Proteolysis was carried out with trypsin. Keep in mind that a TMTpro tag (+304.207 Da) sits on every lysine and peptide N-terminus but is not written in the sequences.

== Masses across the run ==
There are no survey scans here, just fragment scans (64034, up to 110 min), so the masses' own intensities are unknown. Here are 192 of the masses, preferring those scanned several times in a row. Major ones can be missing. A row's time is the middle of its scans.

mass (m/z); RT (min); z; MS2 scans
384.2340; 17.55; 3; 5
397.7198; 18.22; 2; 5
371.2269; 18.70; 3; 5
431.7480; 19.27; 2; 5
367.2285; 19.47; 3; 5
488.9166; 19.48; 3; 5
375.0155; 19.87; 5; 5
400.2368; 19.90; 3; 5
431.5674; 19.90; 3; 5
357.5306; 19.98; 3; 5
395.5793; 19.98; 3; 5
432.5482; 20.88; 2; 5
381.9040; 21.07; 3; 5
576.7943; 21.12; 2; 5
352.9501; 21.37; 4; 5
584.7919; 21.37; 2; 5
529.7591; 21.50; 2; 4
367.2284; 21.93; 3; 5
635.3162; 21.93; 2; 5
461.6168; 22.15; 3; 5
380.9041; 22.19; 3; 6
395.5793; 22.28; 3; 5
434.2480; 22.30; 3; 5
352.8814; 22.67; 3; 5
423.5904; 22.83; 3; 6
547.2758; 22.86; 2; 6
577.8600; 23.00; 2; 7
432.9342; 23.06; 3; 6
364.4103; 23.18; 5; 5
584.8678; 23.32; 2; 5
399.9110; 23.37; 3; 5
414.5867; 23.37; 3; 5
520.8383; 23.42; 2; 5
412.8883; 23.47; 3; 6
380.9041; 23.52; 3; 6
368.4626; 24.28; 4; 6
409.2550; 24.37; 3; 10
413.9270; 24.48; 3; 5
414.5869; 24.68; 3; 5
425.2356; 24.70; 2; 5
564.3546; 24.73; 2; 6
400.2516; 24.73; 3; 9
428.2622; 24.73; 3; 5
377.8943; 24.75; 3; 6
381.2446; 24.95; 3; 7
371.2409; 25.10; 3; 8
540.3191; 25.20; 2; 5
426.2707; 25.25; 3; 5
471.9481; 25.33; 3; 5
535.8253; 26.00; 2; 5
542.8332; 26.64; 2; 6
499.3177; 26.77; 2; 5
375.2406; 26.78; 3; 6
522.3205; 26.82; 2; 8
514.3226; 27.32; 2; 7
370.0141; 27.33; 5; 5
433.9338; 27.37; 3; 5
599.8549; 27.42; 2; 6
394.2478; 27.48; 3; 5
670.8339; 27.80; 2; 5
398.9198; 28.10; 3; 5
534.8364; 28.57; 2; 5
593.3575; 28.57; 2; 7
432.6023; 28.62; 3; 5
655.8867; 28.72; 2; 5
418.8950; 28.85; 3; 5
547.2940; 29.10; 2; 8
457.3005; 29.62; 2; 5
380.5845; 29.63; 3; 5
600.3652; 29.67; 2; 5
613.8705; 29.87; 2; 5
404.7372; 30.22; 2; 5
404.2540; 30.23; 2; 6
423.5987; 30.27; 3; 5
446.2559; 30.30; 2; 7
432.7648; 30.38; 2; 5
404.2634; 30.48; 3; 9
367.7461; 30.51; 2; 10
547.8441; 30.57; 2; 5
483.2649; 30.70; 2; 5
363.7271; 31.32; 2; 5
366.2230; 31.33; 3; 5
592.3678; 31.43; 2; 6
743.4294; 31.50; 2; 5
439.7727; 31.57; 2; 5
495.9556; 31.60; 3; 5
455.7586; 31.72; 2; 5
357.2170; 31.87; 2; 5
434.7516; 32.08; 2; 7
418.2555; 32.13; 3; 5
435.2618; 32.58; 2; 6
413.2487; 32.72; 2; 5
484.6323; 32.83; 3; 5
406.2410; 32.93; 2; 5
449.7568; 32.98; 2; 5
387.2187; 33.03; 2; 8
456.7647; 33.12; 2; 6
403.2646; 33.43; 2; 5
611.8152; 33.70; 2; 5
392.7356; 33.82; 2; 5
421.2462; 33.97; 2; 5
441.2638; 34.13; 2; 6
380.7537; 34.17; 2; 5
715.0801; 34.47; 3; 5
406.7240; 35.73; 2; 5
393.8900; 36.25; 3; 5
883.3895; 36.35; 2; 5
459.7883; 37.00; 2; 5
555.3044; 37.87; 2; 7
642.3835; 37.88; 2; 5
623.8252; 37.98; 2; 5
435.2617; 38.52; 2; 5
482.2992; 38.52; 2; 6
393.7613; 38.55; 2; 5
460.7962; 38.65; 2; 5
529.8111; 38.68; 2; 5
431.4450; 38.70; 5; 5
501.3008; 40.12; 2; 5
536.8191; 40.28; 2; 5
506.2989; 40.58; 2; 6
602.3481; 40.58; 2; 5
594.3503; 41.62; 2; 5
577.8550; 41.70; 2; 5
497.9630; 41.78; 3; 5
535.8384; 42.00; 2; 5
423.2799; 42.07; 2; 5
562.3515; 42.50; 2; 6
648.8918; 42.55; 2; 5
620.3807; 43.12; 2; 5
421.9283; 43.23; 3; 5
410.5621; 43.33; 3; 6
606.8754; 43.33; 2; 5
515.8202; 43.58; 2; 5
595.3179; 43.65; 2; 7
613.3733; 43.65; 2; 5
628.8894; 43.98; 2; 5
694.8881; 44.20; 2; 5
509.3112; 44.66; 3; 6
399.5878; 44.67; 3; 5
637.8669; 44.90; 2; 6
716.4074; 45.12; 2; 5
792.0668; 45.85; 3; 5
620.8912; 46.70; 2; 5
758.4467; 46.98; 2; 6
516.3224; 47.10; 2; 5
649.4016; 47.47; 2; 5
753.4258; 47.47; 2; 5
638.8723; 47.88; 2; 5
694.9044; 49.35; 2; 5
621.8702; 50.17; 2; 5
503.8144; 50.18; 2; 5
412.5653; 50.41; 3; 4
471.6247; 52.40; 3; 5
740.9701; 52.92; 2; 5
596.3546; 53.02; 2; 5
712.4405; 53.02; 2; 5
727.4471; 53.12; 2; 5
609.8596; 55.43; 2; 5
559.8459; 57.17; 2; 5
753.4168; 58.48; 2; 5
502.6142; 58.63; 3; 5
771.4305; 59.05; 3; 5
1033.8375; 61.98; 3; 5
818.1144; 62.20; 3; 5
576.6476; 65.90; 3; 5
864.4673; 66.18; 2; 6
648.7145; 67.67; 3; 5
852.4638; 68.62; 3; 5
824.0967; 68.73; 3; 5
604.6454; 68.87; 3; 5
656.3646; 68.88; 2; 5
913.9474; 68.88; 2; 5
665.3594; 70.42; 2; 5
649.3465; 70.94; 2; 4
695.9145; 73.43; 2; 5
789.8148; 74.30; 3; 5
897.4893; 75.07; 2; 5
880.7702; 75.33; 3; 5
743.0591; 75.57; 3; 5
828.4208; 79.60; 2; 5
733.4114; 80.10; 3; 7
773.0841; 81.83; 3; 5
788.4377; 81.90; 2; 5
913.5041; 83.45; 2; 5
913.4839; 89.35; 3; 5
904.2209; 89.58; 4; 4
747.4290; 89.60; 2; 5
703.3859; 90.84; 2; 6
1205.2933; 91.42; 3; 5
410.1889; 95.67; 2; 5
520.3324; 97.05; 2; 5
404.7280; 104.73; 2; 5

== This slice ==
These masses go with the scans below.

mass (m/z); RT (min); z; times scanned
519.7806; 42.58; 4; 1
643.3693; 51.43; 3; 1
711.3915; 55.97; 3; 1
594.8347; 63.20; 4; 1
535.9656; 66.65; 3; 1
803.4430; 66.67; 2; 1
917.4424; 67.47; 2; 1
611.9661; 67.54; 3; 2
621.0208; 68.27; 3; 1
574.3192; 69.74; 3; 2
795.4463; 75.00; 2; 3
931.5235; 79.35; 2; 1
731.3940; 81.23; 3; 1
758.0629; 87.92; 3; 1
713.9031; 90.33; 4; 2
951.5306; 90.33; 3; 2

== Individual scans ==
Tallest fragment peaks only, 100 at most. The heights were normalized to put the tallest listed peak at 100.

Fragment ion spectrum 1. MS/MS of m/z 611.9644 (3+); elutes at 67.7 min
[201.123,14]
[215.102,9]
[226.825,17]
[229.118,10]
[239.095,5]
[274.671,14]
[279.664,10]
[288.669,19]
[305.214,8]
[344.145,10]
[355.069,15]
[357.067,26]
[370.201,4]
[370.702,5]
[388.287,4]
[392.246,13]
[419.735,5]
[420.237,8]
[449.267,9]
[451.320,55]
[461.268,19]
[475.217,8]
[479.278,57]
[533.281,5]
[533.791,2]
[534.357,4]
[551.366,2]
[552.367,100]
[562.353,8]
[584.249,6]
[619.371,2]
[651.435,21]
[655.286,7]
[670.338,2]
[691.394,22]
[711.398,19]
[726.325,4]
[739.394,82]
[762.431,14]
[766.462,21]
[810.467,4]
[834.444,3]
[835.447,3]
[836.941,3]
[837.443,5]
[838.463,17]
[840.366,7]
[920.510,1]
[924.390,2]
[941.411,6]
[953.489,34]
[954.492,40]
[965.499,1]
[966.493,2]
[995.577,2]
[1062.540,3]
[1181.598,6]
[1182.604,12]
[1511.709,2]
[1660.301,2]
Top candidate: GSIEAMTNAAMYDR (very likely)
Peak assignments: 305.214 (intact tag) | 449.267 (b2) | 534.357 (a3) | 562.353 (b3) | 584.249 (y4) | 655.286 (y5) | 691.394 (b4) | 726.325 (y6) | 762.431 (b5) | 840.366 (y7) | 924.390 (y8-17) | 941.411 (y8)
Probably co-isolated: SSPYVDLDVTK/3 at m/z 611.35, with 451.320 (y1) | 479.278 (b2) | 552.367 (y2) | 651.435 (y3) | 739.394 (b4) | 766.462 (y4) | 838.463 (b5) | 953.489 (b6) | 1181.598 (b8)

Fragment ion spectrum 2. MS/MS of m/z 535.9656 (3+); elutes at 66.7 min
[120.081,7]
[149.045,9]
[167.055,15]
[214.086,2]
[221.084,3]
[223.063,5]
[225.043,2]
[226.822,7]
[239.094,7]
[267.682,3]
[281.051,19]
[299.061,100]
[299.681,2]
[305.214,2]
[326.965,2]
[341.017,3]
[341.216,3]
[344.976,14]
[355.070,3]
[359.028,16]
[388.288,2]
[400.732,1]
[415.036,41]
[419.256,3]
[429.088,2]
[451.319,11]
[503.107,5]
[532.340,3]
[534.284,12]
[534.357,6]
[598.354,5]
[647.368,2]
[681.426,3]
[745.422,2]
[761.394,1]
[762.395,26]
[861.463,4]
Top candidate: NDIDVFM(+15.99)K (near certain)
Peak assignments: 120.081 (Imm-F) | 267.682 (y2-64(2+)) | 299.681 (y2(2+)) | 305.214 (intact tag) | 419.256 (b1) | 451.319 (y1) | 534.284 (b2) | 534.357 (y2-64) | 598.354 (y2) | 647.368 (b3) | 681.426 (y3-64) | 745.422 (y3) | 762.395 (b4) | 861.463 (b5)

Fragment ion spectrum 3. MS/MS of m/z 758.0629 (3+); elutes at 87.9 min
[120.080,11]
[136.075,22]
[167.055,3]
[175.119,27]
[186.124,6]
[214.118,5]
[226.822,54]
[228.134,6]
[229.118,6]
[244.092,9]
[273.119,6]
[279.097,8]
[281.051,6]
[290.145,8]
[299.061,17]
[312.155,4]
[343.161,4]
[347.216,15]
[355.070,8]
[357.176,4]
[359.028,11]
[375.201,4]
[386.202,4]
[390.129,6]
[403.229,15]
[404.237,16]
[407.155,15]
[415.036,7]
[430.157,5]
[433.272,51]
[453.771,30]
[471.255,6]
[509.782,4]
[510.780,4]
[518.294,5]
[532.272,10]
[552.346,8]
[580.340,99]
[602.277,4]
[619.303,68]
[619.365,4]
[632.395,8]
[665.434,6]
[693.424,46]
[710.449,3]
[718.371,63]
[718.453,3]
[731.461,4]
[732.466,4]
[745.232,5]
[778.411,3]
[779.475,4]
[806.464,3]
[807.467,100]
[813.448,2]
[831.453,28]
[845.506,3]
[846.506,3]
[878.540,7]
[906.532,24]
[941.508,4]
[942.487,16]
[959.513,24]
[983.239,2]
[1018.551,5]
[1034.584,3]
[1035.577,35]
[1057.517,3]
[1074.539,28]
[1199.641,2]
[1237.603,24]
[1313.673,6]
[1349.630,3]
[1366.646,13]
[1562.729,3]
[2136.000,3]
Top candidate: QFLNVEYDQLVSEIDR (near certain)
Peak assignments: 120.080 (Imm-F) | 136.075 (Imm-Y) | 175.119 (y1) | 186.124 (NV-28 internal) | 214.118 (NV internal) | 228.134 (LN internal) | 229.118 (VE internal) | 244.092 (DQ internal) | 273.119 (y2-17) | 279.097 (YD internal) | 290.145 (y2) | 343.161 (NVE internal) | 357.176 (DQL internal) | 375.201 (FLN internal) | 386.202 (y3-17) | 403.229 (y3) | 407.155 (YDQ internal) | 433.272 (b1) | 471.255 (y8-18(2+)) | 532.272 (y4) | 552.346 (a2) | 580.340 (b2) | 602.277 (y5-17) | 619.303 (y5) | 665.434 (a3) | 693.424 (b3) | 718.371 (y6) | 779.475 (a4) | 807.467 (b4) | 813.448 (y7-18) | 831.453 (y7) | 878.540 (a5) | 906.532 (b5) | 941.508 (y8-18) | 942.487 (y8-17) | 959.513 (y8) | 1018.551 (b6-17) | 1035.577 (b6) | 1057.517 (y9-17) | 1074.539 (y9) | 1237.603 (y10) | 1313.673 (b8) | 1349.630 (y11-17) | 1366.646 (y11) | 1562.729 (y13-17)

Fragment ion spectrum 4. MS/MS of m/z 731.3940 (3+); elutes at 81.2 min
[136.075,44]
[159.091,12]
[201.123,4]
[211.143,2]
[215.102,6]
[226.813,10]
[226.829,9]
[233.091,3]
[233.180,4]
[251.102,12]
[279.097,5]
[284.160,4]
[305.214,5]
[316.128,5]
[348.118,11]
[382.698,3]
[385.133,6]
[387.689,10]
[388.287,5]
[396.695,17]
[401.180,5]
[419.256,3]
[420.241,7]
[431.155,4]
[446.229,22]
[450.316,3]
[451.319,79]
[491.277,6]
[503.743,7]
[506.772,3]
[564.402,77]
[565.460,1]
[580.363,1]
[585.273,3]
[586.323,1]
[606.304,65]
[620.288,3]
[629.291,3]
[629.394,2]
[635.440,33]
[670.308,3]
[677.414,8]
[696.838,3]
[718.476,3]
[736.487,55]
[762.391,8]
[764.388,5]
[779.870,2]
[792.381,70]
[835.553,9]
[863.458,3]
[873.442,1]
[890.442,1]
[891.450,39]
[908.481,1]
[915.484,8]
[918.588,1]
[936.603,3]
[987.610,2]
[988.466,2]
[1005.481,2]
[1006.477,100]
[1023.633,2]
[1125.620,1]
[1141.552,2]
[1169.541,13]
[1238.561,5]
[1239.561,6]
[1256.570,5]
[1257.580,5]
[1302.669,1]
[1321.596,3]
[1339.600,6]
Top candidate: DADWVDYSTVTALK (near certain)
Peak assignments: 136.075 (Imm-Y) | 159.091 (Imm-W) | 201.123 (TV internal) | 215.102 (VD internal) | 233.091 (YS-18 internal) | 251.102 (YS internal) | 279.097 (DY internal) | 305.214 (intact tag) | 401.180 (DWV internal) | 420.241 (b1) | 451.319 (y1) | 491.277 (b2) | 564.402 (y2) | 606.304 (b3) | 635.440 (y3) | 718.476 (y4-18) | 736.487 (y4) | 764.388 (a4) | 792.381 (b4) | 835.553 (y5) | 863.458 (a5) | 873.442 (b5-18) | 891.450 (b5) | 918.588 (y6-18) | 936.603 (y6) | 988.466 (b6-18) | 1006.477 (b6) | 1023.633 (y7) | 1141.552 (a7) | 1169.541 (b7) | 1238.561 (b8-18) | 1239.561 (b8-18 isotope) | 1256.570 (b8) | 1257.580 (b8 isotope) | 1339.600 (b9-18)

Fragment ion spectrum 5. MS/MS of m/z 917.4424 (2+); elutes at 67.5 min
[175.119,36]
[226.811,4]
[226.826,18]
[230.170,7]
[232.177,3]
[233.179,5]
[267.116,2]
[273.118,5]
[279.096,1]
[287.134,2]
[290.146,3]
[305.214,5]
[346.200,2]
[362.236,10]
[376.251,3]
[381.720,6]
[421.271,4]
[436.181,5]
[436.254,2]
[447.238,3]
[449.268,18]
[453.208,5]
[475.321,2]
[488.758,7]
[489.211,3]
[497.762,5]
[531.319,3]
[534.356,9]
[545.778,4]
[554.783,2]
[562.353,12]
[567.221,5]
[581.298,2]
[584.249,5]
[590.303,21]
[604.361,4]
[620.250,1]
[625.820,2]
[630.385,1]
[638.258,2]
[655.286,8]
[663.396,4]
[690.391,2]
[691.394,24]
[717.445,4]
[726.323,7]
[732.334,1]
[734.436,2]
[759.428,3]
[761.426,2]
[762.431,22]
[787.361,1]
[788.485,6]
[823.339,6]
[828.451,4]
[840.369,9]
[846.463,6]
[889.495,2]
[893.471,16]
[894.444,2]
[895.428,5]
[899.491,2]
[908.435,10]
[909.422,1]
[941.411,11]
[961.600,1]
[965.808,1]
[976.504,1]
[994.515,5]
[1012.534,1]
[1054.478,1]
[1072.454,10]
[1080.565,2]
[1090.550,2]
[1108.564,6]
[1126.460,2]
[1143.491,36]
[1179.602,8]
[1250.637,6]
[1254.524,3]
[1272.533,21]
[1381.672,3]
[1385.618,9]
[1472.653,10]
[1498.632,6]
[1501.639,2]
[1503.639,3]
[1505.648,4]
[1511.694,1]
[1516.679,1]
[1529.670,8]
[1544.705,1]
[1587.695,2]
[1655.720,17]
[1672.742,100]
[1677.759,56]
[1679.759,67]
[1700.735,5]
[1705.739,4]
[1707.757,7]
The same neutral mass as scan 1, in a different charge state and at about the same time. The peaks in common include that scan's b3, b4, b5, y4, y5, y6, y7 and y8.
Top candidate: GSIEAMTNAAMYDR (near certain)
Peak assignments: 175.119 (y1) | 273.118 (y2-17) | 279.096 (YD internal) | 287.134 (TNA internal) | 290.146 (y2) | 305.214 (intact tag) | 362.236 (b1) | 421.271 (a2) | 436.181 (y3-17) | 449.268 (b2) | 453.208 (y3) | 534.356 (a3) | 562.353 (b3) | 567.221 (y4-17) | 584.249 (y4) | 638.258 (y5-17) | 655.286 (y5) | 663.396 (a4) | 691.394 (b4) | 726.323 (y6) | 734.436 (a5) | 762.431 (b5) | 823.339 (y7-17) | 840.369 (y7) | 893.471 (b6) | 908.435 (parent-18(2+)) | 941.411 (y8) | 976.504 (b7-18) | 994.515 (b7) | 1072.454 (y9) | 1080.565 (a8) | 1090.550 (b8-18) | 1108.564 (b8) | 1126.460 (y10-17) | 1143.491 (y10) | 1179.602 (b9) | 1250.637 (b10) | 1254.524 (y11-18) | 1272.533 (y11) | 1381.672 (b11) | 1385.618 (y12) | 1472.653 (y13)

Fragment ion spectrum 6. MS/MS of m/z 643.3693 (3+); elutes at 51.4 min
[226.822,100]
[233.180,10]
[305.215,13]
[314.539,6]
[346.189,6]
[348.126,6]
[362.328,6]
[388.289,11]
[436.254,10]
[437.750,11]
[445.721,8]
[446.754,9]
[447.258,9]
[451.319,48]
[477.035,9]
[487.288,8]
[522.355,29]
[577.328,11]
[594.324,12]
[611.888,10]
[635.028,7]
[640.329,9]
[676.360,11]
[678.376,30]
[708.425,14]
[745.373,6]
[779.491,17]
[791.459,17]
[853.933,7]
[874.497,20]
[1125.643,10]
Top candidate: TGNTITVTGAGEAK (very likely)
Peak assignments: 305.215 (intact tag) | 451.319 (y1) | 522.355 (y2) | 577.328 (b3) | 678.376 (b4) | 708.425 (y4) | 791.459 (b5) | 874.497 (b6-18)

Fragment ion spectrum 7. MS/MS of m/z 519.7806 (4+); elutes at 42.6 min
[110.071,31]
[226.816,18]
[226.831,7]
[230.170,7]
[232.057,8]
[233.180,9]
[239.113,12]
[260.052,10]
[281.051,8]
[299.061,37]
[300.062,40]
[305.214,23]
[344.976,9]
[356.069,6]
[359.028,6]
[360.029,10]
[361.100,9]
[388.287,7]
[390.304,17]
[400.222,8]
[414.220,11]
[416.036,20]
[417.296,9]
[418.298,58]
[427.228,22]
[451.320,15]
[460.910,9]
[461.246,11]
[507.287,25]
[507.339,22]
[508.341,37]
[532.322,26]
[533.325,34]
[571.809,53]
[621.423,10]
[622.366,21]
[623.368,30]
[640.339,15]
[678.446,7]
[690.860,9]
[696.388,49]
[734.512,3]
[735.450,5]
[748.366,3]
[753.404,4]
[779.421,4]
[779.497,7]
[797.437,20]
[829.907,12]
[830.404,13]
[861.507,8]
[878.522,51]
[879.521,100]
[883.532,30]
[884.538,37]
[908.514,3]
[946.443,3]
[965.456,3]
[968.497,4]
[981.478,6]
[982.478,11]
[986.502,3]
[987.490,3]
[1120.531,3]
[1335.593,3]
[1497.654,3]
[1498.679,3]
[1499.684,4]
Top candidate: IYDTHEKYQDR (near certain)
Peak assignments: 110.071 (Imm-H) | 305.214 (intact tag) | 390.304 (a1) | 418.298 (b1) | 427.228 (y7(3+)) | 460.910 (y8(3+)) | 461.246 (y8(3+) isotope) | 507.287 (y5(2+)) | 571.809 (y6(2+)) | 640.339 (y7(2+)) | 690.860 (y8(2+)) | 696.388 (b3) | 779.421 (b4-18) | 797.437 (b4) | 829.907 (y10(2+)) | 830.404 (y10(2+) isotope)

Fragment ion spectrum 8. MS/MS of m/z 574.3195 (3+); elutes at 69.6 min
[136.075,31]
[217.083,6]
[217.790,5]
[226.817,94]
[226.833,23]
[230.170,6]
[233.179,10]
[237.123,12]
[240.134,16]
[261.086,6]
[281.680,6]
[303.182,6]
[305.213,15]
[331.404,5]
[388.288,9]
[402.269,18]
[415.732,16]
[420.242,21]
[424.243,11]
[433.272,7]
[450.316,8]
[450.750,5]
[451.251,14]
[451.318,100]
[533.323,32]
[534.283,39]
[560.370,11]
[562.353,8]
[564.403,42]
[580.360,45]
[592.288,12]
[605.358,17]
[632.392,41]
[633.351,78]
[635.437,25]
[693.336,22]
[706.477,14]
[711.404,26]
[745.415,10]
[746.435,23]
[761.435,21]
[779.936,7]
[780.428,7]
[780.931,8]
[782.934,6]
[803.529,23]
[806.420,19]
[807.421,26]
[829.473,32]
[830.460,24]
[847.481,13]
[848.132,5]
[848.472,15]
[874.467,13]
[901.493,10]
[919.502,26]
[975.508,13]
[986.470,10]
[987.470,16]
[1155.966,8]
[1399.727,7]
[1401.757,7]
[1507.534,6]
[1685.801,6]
Top candidate: N(+0.98)NVITYMEK (very likely)
Peak assignments: 136.075 (Imm-Y) | 281.680 (y2-18(2+)) | 305.213 (intact tag) | 420.242 (b1) | 451.318 (y1) | 534.283 (b2) | 562.353 (y2-18) | 580.360 (y2) | 605.358 (a3) | 633.351 (b3) | 711.404 (y3) | 746.435 (b4) | 829.473 (b5-18) | 830.460 (b5-17) | 847.481 (b5) | 874.467 (y4) | 975.508 (y5)

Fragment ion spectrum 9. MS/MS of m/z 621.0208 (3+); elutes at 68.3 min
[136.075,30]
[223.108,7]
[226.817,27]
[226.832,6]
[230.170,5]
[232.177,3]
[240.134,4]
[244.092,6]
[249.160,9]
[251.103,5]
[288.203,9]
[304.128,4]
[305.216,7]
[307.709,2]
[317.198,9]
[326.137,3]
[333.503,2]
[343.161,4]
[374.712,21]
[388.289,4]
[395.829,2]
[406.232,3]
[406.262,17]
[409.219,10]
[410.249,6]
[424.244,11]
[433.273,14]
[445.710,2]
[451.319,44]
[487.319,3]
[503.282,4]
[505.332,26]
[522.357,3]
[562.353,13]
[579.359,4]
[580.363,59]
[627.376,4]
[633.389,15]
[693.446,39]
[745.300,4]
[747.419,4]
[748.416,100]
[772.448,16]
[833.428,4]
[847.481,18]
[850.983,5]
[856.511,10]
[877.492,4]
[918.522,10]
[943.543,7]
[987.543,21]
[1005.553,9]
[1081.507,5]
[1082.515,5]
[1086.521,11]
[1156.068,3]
Top candidate: TVQDVASYLEK (near certain)
Peak assignments: 136.075 (Imm-Y) | 223.108 (SY-28 internal) | 244.092 (QD internal) | 251.103 (SY internal) | 305.216 (intact tag) | 343.161 (VQD internal) | 406.262 (b1) | 451.319 (y1) | 487.319 (b2-18) | 505.332 (b2) | 562.353 (y2-18) | 580.363 (y2) | 633.389 (b3) | 693.446 (y3) | 748.416 (b4) | 847.481 (b5) | 856.511 (y4) | 918.522 (b6) | 943.543 (y5) | 987.543 (b7-18) | 1005.553 (b7)

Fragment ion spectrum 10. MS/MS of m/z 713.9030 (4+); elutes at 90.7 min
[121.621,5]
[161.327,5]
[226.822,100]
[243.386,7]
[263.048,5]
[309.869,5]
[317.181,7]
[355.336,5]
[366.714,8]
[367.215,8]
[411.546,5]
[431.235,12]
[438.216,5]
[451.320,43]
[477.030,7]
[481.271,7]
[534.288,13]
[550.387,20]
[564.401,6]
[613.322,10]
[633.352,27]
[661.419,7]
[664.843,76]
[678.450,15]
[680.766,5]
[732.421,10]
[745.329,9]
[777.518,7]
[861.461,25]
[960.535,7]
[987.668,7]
Top candidate: NDVVEVYDVLNEATPLVQVK (near certain)
Peak assignments: 451.320 (y1) | 534.288 (b2) | 550.387 (y2) | 633.352 (b3) | 661.419 (y3-17) | 678.450 (y3) | 732.421 (b4) | 777.518 (y4) | 861.461 (b5) | 960.535 (b6) | 987.668 (y6)

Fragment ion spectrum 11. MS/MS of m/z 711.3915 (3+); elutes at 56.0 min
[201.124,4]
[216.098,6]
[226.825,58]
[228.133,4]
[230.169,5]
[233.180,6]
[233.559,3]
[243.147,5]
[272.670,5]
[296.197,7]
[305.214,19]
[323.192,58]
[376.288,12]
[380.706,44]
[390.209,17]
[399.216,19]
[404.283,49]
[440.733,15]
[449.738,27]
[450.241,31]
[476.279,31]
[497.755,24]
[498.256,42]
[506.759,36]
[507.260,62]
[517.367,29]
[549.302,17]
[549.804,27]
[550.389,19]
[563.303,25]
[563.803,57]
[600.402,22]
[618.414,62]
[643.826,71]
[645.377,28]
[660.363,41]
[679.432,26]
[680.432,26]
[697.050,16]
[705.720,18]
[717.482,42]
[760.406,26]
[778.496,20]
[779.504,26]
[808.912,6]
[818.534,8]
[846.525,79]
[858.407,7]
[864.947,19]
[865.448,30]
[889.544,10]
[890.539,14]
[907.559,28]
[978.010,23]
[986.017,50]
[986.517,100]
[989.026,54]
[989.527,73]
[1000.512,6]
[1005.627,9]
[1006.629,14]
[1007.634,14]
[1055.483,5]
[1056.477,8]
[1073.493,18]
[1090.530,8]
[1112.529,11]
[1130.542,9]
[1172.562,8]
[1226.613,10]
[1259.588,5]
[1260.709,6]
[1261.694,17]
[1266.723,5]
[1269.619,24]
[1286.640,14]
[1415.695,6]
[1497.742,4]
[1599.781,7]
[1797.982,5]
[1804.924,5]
Top candidate: VLTVEPVQSDDTNVRR (near certain)
Peak assignments: 272.670 (y4(2+)) | 305.214 (intact tag) | 323.192 (y5(2+)) | 376.288 (a1) | 380.706 (y6(2+)) | 404.283 (b1) | 517.367 (b2) | 600.402 (b3-18) | 618.414 (b3) | 643.826 (y11(2+)) | 645.377 (y5) | 705.720 (parent-17(3+)) | 717.482 (b4) | 760.406 (y6) | 818.534 (a5) | 846.525 (b5) | 858.407 (y7-17) | 864.947 (y15(2+)) | 865.448 (y15(2+) isotope) | 1073.493 (y9-17) | 1090.530 (y9) | 1172.562 (y10-17) | 1269.619 (y11-17) | 1286.640 (y11) | 1415.695 (y12) | 1497.742 (y13-17)
Probably co-isolated: GNPSHTNLVQVEKV/3 at m/z 710.74, with 476.279 (b2) | 550.389 (y2) | 660.363 (b4) | 679.432 (y3) | 778.496 (y4) | 1005.627 (y6)

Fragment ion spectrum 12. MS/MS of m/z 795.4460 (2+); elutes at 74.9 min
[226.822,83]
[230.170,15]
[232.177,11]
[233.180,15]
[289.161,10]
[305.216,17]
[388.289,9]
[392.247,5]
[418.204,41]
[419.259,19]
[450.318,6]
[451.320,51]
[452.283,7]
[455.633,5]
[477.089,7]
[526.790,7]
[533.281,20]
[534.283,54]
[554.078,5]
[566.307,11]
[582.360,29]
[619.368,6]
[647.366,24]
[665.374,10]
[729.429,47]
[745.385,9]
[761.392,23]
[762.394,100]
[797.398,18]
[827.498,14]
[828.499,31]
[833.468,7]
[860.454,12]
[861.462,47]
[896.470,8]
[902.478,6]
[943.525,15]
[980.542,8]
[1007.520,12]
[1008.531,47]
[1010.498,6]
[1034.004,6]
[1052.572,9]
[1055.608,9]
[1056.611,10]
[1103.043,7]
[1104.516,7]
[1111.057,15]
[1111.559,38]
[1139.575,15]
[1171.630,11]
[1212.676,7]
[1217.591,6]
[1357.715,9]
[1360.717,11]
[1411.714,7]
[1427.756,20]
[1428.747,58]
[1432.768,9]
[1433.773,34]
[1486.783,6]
Compared with scan 2, the neutral mass is about 16.00 Da lighter. The peaks in common include that scan's b1, b2, b3, b4, b5 and y1. Moved by the same mass: scan 2's y2 to 582.360, y3 to 729.429.
Top candidate: NDIDVFMK (near certain)
Peak assignments: 305.216 (intact tag) | 419.259 (b1) | 451.320 (y1) | 534.283 (b2) | 582.360 (y2) | 619.368 (a3) | 647.366 (b3) | 729.429 (y3) | 762.394 (b4) | 828.499 (y4) | 833.468 (a5) | 861.462 (b5) | 943.525 (y5) | 980.542 (a6) | 1008.531 (b6) | 1056.611 (y6) | 1139.575 (b7) | 1171.630 (y7)

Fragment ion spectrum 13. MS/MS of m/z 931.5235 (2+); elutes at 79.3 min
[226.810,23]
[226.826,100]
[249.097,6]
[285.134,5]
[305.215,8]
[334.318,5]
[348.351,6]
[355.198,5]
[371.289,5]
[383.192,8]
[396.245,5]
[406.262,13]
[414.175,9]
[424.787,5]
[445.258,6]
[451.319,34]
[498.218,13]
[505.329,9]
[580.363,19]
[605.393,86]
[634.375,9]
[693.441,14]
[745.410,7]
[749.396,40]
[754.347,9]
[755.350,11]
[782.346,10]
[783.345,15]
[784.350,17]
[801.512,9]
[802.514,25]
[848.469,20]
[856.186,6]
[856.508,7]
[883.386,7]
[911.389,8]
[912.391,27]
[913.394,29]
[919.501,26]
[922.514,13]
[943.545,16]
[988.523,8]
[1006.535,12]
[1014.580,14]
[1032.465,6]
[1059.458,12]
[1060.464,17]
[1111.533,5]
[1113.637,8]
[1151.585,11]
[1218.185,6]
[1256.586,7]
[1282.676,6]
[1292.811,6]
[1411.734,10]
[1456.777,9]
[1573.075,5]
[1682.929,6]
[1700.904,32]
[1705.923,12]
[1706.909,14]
Against scan 9, this peptide measures about 0.99 Da heavier. Recurring here: scan 9's b1, b2, y1, y2, y3, y4 and y5. Moved by the same mass: scan 9's b3 to 634.375, b4 to 749.396, b5 to 848.469, b6 to 919.501, b7 to 1006.535.
Top candidate: TVQ(+0.98)DVASYLEK (near certain)
Peak assignments: 305.215 (intact tag) | 406.262 (b1) | 451.319 (y1) | 505.329 (b2) | 580.363 (y2) | 634.375 (b3) | 693.441 (y3) | 749.396 (b4) | 848.469 (b5) | 856.508 (y4) | 919.501 (b6) | 922.514 (parent-18(2+)) | 943.545 (y5) | 988.523 (b7-18) | 1006.535 (b7) | 1014.580 (y6) | 1113.637 (y7) | 1151.585 (b8-18) | 1282.676 (b9) | 1411.734 (b10) | 1456.777 (y10)

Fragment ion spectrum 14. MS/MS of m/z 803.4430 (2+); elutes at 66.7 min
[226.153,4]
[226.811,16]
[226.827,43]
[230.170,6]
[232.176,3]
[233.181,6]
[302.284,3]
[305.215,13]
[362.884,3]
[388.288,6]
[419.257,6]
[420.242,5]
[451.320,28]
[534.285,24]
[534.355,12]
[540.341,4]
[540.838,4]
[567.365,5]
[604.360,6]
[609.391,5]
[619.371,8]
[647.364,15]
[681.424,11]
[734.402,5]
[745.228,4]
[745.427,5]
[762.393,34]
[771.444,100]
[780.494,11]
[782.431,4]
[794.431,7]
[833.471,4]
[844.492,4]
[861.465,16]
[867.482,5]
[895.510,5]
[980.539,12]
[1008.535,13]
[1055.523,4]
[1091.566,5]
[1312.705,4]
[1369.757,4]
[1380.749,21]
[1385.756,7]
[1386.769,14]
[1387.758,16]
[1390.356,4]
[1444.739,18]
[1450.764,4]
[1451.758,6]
The same neutral mass as scan 2, in a different charge state and at about the same time. Shared peaks include scan 2's b1, b2, b3, b4, b5, y1 and y3.
Top candidate: NDIDVFM(+15.99)K (near certain)
Peak assignments: 305.215 (intact tag) | 419.257 (b1) | 451.320 (y1) | 534.285 (b2) | 534.355 (y2-64) | 619.371 (a3) | 647.364 (b3) | 681.424 (y3-64) | 734.402 (a4) | 745.427 (y3) | 762.393 (b4) | 771.444 (parent-64(2+)) | 780.494 (y4-64) | 794.431 (parent-18(2+)) | 833.471 (a5) | 844.492 (y4) | 861.465 (b5) | 980.539 (a6) | 1008.535 (b6) | 1091.566 (b7-64)

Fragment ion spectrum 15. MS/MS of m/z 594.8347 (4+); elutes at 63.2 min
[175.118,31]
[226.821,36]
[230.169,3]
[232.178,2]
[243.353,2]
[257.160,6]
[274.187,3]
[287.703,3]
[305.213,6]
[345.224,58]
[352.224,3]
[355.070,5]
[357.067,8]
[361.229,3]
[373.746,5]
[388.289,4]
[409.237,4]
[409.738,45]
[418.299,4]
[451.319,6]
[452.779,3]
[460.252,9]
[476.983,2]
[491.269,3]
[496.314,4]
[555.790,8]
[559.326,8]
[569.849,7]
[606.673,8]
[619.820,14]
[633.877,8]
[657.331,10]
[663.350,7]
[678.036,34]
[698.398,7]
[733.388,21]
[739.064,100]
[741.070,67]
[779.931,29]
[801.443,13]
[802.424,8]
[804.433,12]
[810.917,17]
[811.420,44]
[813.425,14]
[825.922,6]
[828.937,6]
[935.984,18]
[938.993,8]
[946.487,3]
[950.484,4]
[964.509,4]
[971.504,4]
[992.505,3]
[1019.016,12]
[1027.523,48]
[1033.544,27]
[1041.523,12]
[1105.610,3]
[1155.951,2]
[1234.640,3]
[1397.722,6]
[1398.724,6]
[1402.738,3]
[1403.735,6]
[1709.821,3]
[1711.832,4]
Top candidate: LREDYEQFKVDAVR (near certain)
Peak assignments: 175.118 (y1) | 257.160 (y2-17) | 274.187 (y2) | 287.703 (b2(2+)) | 305.213 (intact tag) | 345.224 (y3) | 352.224 (b3(2+)) | 409.738 (b4(2+)) | 418.299 (b1) | 460.252 (y4) | 491.269 (b5(2+)) | 496.314 (y6(2+)) | 555.790 (b6(2+)) | 569.849 (y7(2+)) | 606.673 (b9(3+)) | 619.820 (b7(2+)) | 633.877 (y8(2+)) | 678.036 (b11(3+)) | 698.398 (y9(2+)) | 779.931 (y10(2+)) | 801.443 (b4-17) | 828.937 (y11-17(2+)) | 964.509 (b5-17) | 971.504 (y13-17(2+))

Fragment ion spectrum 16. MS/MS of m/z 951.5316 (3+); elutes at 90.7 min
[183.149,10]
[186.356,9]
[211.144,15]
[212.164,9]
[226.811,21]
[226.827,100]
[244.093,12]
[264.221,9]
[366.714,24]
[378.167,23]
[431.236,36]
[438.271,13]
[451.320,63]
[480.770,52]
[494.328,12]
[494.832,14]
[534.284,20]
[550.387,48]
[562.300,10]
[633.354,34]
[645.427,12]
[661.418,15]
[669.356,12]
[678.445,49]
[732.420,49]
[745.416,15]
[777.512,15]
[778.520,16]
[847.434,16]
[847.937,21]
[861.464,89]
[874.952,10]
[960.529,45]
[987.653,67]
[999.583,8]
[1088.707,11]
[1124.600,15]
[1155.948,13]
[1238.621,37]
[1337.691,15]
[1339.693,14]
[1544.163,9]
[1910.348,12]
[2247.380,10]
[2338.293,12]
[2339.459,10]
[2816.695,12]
The same neutral mass as scan 10, at another charge and at about the same time. Recurring here: that scan's b4, b5, b6, y1, y2, y3, y4 and y6.
Top candidate: NDVVEVYDVLNEATPLVQVK (near certain)
Peak assignments: 183.149 (PL-28 internal) | 211.144 (PL internal) | 244.093 (NE internal) | 378.167 (VYD internal) | 438.271 (PLVQ internal) | 451.320 (y1) | 494.328 (y6(2+)) | 494.832 (y6(2+) isotope) | 534.284 (b2) | 550.387 (y2) | 633.354 (b3) | 661.418 (y3-17) | 678.445 (y3) | 732.420 (b4) | 777.512 (y4) | 861.464 (b5) | 960.529 (b6) | 987.653 (y6) | 1088.707 (y7) | 1238.621 (b8) | 1337.691 (b9)

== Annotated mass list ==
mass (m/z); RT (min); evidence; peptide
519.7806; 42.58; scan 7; IYDTHEKYQDR
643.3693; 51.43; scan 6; TGNTITVTGAGEAK
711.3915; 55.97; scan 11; VLTVEPVQSDDTNVRR
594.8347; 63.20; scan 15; LREDYEQFKVDAVR
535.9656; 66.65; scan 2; NDIDVFM(+15.99)K
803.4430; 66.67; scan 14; NDIDVFM(+15.99)K
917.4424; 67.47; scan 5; GSIEAMTNAAMYDR
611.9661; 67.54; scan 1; GSIEAMTNAAMYDR
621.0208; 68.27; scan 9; TVQDVASYLEK
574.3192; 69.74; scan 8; N(+0.98)NVITYMEK
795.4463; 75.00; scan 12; NDIDVFMK
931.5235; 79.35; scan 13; TVQ(+0.98)DVASYLEK
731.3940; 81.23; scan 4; DADWVDYSTVTALK
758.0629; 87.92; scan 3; QFLNVEYDQLVSEIDR
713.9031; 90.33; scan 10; NDVVEVYDVLNEATPLVQVK
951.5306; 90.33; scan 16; NDVVEVYDVLNEATPLVQVK